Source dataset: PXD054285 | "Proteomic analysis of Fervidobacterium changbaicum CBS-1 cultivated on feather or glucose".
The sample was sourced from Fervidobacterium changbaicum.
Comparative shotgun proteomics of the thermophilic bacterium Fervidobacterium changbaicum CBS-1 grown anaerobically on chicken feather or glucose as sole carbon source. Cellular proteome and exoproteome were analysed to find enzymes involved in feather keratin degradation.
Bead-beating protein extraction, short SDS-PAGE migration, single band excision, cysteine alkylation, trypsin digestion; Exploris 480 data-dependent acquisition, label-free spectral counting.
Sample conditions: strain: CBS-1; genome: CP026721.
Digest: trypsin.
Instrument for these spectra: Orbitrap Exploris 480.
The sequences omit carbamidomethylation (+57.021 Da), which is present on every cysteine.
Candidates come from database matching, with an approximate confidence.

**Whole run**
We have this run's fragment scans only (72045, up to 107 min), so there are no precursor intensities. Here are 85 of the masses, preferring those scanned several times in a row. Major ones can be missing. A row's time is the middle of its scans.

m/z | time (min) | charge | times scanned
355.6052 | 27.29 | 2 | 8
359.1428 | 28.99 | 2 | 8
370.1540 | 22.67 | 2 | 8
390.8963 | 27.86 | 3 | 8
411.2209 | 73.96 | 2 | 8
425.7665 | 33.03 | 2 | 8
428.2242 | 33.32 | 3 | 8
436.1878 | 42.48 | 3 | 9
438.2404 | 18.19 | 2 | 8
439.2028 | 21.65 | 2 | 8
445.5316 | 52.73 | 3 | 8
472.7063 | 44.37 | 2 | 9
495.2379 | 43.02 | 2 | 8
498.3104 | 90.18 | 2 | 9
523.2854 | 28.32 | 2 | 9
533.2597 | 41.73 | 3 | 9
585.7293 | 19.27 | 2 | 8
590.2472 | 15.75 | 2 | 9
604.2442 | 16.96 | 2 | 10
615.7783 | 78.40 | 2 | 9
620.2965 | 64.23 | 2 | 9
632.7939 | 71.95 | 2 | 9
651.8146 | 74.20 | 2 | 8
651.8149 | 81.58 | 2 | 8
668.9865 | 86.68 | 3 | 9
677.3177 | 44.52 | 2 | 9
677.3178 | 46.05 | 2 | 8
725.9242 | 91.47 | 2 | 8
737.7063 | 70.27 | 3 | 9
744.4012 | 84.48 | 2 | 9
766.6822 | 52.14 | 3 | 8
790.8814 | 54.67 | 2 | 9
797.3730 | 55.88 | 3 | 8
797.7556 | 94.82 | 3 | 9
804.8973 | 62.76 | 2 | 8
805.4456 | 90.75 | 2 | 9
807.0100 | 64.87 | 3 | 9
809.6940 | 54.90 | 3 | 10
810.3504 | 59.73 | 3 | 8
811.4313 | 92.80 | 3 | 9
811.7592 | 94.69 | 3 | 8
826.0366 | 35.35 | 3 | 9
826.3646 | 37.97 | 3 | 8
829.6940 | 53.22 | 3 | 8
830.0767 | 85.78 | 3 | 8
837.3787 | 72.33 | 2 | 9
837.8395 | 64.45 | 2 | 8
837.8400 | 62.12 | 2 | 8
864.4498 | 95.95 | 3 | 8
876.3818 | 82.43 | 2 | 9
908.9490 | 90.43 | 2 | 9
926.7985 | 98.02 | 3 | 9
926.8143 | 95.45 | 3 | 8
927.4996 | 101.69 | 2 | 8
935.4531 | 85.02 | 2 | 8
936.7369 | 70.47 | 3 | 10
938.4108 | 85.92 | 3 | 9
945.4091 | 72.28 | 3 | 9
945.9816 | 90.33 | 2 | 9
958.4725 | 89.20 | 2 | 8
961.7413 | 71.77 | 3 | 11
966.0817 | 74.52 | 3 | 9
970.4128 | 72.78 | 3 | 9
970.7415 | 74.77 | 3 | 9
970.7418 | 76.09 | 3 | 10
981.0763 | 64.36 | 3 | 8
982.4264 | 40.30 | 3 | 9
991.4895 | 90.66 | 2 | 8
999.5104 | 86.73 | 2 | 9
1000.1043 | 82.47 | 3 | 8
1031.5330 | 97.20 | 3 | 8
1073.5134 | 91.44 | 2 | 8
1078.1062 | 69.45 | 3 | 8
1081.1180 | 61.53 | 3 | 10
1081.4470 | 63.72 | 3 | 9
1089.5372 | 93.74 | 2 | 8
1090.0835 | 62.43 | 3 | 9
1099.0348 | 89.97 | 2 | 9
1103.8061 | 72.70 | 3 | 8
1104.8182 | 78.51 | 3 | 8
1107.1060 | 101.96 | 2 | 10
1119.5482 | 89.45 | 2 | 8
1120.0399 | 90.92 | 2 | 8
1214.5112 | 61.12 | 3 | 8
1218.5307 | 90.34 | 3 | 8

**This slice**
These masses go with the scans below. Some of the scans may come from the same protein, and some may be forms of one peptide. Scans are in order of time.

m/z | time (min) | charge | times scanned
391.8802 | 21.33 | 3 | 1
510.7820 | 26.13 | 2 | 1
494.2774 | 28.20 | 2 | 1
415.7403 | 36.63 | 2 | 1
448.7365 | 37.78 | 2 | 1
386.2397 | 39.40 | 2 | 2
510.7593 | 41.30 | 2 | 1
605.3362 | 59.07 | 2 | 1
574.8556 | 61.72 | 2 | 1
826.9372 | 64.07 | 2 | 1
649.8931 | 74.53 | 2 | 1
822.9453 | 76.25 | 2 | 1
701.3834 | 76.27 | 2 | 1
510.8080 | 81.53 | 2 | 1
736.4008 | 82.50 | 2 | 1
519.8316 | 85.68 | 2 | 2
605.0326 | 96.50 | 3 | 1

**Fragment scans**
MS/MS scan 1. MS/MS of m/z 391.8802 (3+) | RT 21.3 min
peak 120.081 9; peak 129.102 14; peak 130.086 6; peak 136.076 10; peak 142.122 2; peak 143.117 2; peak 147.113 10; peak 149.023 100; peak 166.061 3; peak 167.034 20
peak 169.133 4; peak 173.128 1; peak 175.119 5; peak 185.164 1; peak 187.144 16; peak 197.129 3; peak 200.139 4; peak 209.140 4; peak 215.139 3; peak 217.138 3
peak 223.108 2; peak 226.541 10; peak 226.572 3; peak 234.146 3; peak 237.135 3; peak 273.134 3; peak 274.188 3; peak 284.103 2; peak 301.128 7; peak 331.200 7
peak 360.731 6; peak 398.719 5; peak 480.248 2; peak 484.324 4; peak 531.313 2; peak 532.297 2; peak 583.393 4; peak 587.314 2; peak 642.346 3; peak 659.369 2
Top candidate: TIYHQSLPSK
Chance of being right: 0.99
Source protein: Ribose-phosphate pyrophosphokinase (prs, A0ABX5QQ29)
Fragment matches: [(147.113, "y1"), (234.146, "y2"), (331.200, "y3"), (531.313, "y5"), (659.369, "y6"), (398.719, "y7^2"), (480.248, "y8^2"), (215.139, "b2"), (129.102, "y1-18"), (130.086, "y1-17"), (642.346, "y6-17"), (197.129, "b2-18"), (187.144, "a2"), (587.314, "prec^2"), (136.076, "Y immonium")]

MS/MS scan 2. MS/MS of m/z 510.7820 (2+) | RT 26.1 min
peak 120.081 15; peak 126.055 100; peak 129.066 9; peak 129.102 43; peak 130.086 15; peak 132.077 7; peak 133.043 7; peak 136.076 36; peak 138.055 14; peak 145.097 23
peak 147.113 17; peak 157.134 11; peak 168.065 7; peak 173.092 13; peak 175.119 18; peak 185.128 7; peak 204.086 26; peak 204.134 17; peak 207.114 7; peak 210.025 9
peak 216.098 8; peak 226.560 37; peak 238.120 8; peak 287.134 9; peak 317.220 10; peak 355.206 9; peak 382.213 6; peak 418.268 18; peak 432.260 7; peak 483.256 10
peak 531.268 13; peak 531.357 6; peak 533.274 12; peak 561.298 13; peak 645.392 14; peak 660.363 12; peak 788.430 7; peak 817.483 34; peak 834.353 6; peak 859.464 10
Top candidate: unassigned

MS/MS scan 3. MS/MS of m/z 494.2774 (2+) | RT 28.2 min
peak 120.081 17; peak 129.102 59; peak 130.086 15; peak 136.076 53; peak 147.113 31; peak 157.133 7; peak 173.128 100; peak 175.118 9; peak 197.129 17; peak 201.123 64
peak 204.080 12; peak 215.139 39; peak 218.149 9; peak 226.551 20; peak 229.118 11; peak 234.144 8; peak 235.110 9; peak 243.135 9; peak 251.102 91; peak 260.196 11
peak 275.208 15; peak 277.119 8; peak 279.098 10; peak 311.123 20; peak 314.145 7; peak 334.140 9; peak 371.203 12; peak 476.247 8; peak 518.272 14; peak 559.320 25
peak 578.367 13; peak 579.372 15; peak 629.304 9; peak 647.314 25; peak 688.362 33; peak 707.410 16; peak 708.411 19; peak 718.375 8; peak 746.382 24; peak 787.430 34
Top candidate: SLVEGANAVK
Chance of being right: 0.90
Source protein: Ribose-phosphate pyrophosphokinase (prs, A0ABX5QQ29)
Fragment matches: [(147.113, "y1"), (559.320, "y6"), (688.362, "y7"), (787.430, "y8"), (201.123, "b2"), (129.102, "y1-18"), (130.086, "y1-17"), (173.128, "a2"), (314.145, "int GANA")]

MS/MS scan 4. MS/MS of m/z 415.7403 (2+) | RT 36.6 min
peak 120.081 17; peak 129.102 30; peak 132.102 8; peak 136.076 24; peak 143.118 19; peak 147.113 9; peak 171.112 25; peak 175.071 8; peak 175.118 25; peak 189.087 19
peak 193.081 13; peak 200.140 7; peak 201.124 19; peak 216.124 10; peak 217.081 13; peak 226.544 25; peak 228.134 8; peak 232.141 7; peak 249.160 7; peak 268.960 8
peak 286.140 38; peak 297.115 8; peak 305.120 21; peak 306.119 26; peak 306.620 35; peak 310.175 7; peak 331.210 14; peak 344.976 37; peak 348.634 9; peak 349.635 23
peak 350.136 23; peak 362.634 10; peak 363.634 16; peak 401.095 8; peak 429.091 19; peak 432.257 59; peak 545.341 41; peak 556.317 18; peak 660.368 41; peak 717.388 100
Top candidate: LGDITVGR
Chance of being right: 0.99
Source protein: Ribose-phosphate pyrophosphokinase (prs, A0ABX5QQ29)
Fragment matches: [(175.118, "y1"), (232.141, "y2"), (331.210, "y3"), (432.257, "y4"), (545.341, "y5"), (660.368, "y6"), (717.388, "y7"), (171.112, "b2"), (286.140, "b3"), (143.118, "a2"), (201.124, "int TV")]

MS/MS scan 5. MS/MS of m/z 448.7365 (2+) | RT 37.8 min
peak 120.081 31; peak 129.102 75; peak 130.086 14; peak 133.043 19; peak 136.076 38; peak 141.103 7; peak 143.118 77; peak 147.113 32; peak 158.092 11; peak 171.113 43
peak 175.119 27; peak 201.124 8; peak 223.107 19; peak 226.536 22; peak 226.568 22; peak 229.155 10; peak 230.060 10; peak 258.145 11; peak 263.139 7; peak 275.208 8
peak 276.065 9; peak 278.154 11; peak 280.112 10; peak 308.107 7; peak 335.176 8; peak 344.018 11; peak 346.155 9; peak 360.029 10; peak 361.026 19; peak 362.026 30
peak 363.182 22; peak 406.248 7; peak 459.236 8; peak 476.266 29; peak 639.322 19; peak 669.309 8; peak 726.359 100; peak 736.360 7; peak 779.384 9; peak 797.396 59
Top candidate: VASYIGMR
Chance of being right: 0.99
Source protein: Ribose-phosphate pyrophosphokinase (prs, A0ABX5QQ29)
Fragment matches: [(175.119, "y1"), (363.182, "y3"), (476.266, "y4"), (639.322, "y5"), (726.359, "y6"), (797.396, "y7"), (171.113, "b2"), (258.145, "b3"), (158.092, "y1-17"), (346.155, "y3-17"), (459.236, "y4-17"), (779.384, "y7-18"), (143.118, "a2"), (136.076, "Y immonium")]

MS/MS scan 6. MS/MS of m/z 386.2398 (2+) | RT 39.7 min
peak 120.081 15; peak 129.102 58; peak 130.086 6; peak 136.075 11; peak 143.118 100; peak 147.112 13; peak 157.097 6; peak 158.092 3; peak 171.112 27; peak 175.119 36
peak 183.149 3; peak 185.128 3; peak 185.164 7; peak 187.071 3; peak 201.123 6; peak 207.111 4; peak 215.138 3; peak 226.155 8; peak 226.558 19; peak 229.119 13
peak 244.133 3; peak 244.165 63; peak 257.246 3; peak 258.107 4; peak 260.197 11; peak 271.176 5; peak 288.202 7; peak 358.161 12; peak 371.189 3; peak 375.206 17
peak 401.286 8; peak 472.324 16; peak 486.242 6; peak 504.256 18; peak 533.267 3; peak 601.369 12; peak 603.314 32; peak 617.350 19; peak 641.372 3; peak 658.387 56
Top candidate: LGEAIIR
Chance of being right: 0.99
Source protein: Ribose-phosphate pyrophosphokinase (prs, A0ABX5QQ29)
Fragment matches: [(175.119, "y1"), (288.202, "y2"), (401.286, "y3"), (472.324, "y4"), (601.369, "y5"), (658.387, "y6"), (171.112, "b2"), (371.189, "b4"), (158.092, "y1-17"), (271.176, "y2-17"), (143.118, "a2"), (185.128, "int AI"), (187.071, "int GE"), (258.107, "int GEA")]

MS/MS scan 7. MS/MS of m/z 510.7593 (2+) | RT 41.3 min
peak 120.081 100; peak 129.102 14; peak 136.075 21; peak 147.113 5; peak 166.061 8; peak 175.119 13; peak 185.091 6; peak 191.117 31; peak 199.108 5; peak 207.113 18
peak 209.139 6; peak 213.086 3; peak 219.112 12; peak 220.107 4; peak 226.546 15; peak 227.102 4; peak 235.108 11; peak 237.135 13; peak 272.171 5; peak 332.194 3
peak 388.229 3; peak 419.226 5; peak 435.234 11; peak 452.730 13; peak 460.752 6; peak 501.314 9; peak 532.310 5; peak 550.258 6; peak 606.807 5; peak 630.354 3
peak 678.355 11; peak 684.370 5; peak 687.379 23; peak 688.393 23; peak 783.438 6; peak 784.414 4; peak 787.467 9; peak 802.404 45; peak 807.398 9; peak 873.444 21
Top candidate: FADGEINVR
Chance of being right: 0.99
Source protein: Ribose-phosphate pyrophosphokinase (prs, A0ABX5QQ29)
Fragment matches: [(175.119, "y1"), (388.229, "y3"), (501.314, "y4"), (630.354, "y5"), (687.379, "y6"), (802.404, "y7"), (873.444, "y8"), (219.112, "b2"), (191.117, "a2"), (120.081, "F immonium")]

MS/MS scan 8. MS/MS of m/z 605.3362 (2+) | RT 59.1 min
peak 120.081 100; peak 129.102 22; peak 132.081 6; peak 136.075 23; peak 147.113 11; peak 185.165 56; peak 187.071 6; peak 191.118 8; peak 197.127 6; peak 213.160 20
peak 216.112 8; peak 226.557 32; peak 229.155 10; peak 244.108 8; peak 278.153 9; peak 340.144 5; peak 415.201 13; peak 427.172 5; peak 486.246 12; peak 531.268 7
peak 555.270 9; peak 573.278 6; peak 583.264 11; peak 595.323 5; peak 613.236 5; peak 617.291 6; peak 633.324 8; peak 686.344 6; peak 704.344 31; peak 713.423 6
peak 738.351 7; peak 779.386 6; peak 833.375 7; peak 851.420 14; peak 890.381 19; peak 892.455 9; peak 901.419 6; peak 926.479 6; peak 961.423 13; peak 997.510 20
Top candidate: VIACITHPVLS
Chance of being right: 0.50
Source protein: Ribose-phosphate pyrophosphokinase (prs, A0ABX5QQ29), if the peptide is right
Fragment matches: [(926.479, "y8"), (997.510, "y9"), (213.160, "b2"), (892.455, "b8"), (185.165, "a2")]

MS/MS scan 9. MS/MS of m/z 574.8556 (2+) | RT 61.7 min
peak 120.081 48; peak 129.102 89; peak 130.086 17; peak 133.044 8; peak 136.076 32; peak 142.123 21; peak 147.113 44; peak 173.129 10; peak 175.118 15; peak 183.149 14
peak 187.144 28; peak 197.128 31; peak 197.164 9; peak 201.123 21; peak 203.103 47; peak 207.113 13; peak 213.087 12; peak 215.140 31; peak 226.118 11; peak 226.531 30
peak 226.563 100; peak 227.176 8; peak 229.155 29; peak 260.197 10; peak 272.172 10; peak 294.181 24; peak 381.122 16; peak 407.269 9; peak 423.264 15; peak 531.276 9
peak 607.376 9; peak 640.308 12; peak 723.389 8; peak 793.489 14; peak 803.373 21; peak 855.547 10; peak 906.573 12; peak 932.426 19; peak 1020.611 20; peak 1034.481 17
Top candidate: KNLSVSILFK
Chance of being right: 0.99
Source protein: Ribose-phosphate pyrophosphokinase (prs, A0ABX5QQ29)
Fragment matches: [(147.113, "y1"), (294.181, "y2"), (407.269, "y3"), (607.376, "y5"), (793.489, "y7"), (906.573, "y8"), (1020.611, "y9"), (855.547, "b8"), (129.102, "y1-18"), (130.086, "y1-17"), (226.118, "b2-17"), (120.081, "F immonium")]

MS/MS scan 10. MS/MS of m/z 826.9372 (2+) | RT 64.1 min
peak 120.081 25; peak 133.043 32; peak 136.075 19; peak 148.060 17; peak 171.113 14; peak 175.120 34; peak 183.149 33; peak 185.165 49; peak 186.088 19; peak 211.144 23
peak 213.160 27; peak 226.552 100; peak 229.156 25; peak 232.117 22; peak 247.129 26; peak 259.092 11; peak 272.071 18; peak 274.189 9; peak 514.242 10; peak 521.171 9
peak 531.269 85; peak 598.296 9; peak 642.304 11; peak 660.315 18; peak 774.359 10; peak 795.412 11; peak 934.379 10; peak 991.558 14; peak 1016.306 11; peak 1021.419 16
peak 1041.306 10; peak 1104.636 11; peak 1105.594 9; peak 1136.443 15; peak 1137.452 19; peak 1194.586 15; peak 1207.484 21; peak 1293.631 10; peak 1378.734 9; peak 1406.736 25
Top candidate: VIACITHPVLSSGAVE
Chance of being right: 0.80
Source protein: Ribose-phosphate pyrophosphokinase (prs, A0ABX5QQ29), if the peptide is right
Fragment matches: [(148.060, "y1"), (247.129, "y2"), (213.160, "b2"), (795.412, "b7"), (991.558, "b9"), (1104.636, "b10"), (1406.736, "b14"), (185.165, "a2"), (133.043, "C(cam) immonium")]

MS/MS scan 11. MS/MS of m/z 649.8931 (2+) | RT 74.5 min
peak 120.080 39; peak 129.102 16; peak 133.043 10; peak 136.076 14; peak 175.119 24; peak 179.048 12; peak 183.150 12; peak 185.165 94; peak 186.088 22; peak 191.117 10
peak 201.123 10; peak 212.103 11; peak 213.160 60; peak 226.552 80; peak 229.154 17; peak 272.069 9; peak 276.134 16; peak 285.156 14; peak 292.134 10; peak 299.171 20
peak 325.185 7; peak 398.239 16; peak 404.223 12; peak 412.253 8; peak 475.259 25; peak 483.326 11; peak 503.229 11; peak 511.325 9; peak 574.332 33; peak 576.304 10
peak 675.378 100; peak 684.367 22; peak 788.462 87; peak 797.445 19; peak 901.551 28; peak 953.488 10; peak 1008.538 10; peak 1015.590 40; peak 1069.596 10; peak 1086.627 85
Top candidate: LVANLLTVAGATR
Chance of being right: 0.70
Competing matches: LVANLITVAGATR (0.25)
The I/L forms fit the peaks equally well.
Source protein: Ribose-phosphate pyrophosphokinase (prs, A0ABX5QQ29)
Fragment matches (first sequence): [(175.119, "y1"), (404.223, "y4"), (475.259, "y5"), (574.332, "y6"), (675.378, "y7"), (788.462, "y8"), (901.551, "y9"), (1015.590, "y10"), (1086.627, "y11"), (213.160, "b2"), (398.239, "b4"), (511.325, "b5"), (1069.596, "y11-17"), (185.165, "a2"), (483.326, "a5"), (186.088, "int AN"), (201.123, "int TV"), (285.156, "int VAN"), (299.171, "int ANL"), (412.253, "int ANLL")]

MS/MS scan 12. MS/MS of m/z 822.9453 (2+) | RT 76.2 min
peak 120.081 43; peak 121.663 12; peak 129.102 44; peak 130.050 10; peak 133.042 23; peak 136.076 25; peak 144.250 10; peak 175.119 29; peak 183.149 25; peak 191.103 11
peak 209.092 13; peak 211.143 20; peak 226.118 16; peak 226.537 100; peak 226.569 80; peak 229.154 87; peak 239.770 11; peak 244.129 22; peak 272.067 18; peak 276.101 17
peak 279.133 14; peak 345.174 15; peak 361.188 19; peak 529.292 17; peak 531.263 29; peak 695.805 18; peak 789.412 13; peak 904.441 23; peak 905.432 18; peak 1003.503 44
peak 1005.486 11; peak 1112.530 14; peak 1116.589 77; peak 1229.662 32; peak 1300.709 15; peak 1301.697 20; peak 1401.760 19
Top candidate: DKTAIIVDDIVDTAR
Chance of being right: 0.99
Source protein: Ribose-phosphate pyrophosphokinase (prs, A0ABX5QQ29)
Fragment matches: [(175.119, "y1"), (789.412, "y7"), (904.441, "y8"), (1003.503, "y9"), (1116.589, "y10"), (1229.662, "y11"), (1300.709, "y12"), (1401.760, "y13"), (244.129, "b2"), (345.174, "b3"), (529.292, "b5"), (226.118, "b2-18")]

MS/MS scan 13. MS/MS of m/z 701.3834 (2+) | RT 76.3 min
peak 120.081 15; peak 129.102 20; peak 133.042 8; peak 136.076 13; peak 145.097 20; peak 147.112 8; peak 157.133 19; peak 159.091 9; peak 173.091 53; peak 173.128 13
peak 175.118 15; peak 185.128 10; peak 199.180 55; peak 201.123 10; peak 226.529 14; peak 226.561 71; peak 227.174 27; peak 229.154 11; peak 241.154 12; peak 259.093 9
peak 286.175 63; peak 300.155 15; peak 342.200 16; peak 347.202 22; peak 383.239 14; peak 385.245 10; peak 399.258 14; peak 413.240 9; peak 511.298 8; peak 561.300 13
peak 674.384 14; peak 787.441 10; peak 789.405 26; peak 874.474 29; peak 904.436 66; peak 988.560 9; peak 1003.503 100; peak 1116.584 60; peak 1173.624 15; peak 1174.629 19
Compared with scan 12, this peptide measures about 243.12 Da lighter. The peaks in common include scan 12's y1, y7, y8, y9 and y10. Moved by the same mass: scan 12's b5 to 286.175 (b3 here).
Top candidate: TAIIVDDIVDTAR
Chance of being right: 0.99
Source protein: Ribose-phosphate pyrophosphokinase (prs, A0ABX5QQ29)
Fragment matches: [(175.118, "y1"), (347.202, "y3"), (561.300, "y5"), (674.384, "y6"), (789.405, "y7"), (904.436, "y8"), (1003.503, "y9"), (1116.584, "y10"), (173.091, "b2"), (286.175, "b3"), (399.258, "b4"), (145.097, "a2"), (157.133, "int AI-28"), (185.128, "int AI"), (199.180, "int II-28"), (227.174, "int II")]

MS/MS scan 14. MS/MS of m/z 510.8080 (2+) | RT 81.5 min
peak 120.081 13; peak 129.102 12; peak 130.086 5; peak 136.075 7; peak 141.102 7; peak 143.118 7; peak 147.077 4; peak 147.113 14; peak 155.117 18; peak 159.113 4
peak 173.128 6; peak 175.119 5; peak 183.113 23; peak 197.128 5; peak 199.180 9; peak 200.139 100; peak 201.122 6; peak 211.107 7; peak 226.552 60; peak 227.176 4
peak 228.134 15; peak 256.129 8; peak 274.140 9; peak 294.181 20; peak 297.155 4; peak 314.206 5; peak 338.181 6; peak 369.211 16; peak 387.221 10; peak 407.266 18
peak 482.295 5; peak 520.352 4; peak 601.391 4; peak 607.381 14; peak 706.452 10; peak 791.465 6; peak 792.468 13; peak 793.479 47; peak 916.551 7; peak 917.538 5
Against scan 9, the neutral mass is about 128.10 Da lighter. Recurring here: scan 9's y1, y2, y3, y5 and y7.
Top candidate: NLSVSILFK
Chance of being right: 0.99
Source protein: Ribose-phosphate pyrophosphokinase (prs, A0ABX5QQ29)
Fragment matches: [(147.113, "y1"), (294.181, "y2"), (407.266, "y3"), (520.352, "y4"), (607.381, "y5"), (706.452, "y6"), (793.479, "y7"), (228.134, "b2"), (129.102, "y1-18"), (130.086, "y1-17"), (211.107, "b2-17"), (297.155, "b3-18"), (200.139, "a2"), (173.128, "int LS-28"), (183.113, "int LS-18"), (199.180, "int IL-28"), (201.122, "int LS"), (227.176, "int IL"), (256.129, "int SVS-18"), (274.140, "int SVS"), (314.206, "int SIL"), (387.221, "int LSVS"), (120.081, "F immonium")]

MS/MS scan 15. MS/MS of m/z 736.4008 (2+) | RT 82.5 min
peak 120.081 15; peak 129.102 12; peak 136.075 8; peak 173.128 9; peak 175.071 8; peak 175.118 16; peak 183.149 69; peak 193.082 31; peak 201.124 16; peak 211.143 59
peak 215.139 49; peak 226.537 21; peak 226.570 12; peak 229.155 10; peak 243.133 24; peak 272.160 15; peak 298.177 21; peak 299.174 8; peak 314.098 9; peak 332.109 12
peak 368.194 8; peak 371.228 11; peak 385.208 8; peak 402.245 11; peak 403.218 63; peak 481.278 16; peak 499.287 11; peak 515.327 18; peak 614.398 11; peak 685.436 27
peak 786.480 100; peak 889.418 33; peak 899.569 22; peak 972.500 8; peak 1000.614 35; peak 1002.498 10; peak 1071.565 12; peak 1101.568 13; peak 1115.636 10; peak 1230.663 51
Top candidate: SIAVVIPYYGYAR
Chance of being right: 0.90
Source protein: Ribose-phosphate pyrophosphokinase (prs, A0ABX5QQ29)
Fragment matches: [(175.118, "y1"), (889.418, "y7"), (1002.498, "y8"), (1101.568, "y9"), (201.124, "b2"), (272.160, "b3"), (371.228, "b4"), (173.128, "a2"), (136.075, "Y immonium")]

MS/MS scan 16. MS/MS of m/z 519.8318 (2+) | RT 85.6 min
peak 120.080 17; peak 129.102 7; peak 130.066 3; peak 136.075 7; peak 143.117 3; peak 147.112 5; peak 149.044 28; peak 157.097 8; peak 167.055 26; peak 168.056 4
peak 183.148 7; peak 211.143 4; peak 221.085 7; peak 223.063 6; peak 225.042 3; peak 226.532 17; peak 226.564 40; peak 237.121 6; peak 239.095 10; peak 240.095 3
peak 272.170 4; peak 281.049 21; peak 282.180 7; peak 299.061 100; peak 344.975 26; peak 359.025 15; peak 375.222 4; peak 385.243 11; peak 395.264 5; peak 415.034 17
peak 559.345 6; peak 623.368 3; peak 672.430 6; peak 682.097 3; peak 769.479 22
Top candidate: VGLPLAILDK
Chance of being right: 0.90
Source protein: Ribose-phosphate pyrophosphokinase (prs, A0ABX5QQ29)
Fragment matches: [(147.112, "y1"), (375.222, "y3"), (559.345, "y5"), (672.430, "y6"), (769.479, "y7"), (385.243, "y7^2"), (157.097, "b2"), (129.102, "a2")]

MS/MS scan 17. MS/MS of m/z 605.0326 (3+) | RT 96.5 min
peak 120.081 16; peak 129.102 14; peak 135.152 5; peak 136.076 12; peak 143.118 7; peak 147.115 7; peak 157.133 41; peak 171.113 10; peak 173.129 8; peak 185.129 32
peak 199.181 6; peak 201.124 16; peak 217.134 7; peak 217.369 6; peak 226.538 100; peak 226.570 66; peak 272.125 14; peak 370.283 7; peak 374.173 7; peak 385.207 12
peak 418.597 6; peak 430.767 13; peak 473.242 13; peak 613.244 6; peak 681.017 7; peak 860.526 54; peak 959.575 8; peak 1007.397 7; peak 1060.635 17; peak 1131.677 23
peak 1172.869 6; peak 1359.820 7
Top candidate: unknown

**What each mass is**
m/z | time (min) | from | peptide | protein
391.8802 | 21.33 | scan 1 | TIYHQSLPSK | prs
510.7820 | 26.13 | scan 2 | no label | -
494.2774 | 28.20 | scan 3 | SLVEGANAVK | prs
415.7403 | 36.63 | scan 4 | LGDITVGR | prs
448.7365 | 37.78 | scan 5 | VASYIGMR | prs
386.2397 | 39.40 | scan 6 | LGEAIIR | prs
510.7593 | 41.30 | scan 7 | FADGEINVR | prs
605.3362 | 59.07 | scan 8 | VIACITHPVLS (only a guess) | prs, if the peptide is right
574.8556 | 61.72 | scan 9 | KNLSVSILFK | prs
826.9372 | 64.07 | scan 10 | VIACITHPVLSSGAVE (uncertain) | prs, if the peptide is right
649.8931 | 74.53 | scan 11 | LVANLLTVAGATR (I or L uncertain) | prs
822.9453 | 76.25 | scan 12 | DKTAIIVDDIVDTAR | prs
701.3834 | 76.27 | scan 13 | TAIIVDDIVDTAR | prs
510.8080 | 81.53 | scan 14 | NLSVSILFK | prs
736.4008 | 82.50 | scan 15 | SIAVVIPYYGYAR | prs
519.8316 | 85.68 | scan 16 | VGLPLAILDK | prs
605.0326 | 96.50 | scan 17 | no label | -

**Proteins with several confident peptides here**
- Scans 1, 3, 4, 5, 6, 7, 9, 11, 12, 13, 14, 15 and 16: 13 peptides of Ribose-phosphate pyrophosphokinase (prs, A0ABX5QQ29). These scans cover residues 23-47, 88-100, 115-127, 189-198, 217-241, 278-287, 297-303 and 306-315 of its 315 residues. Scans 8 and 10 may belong here too.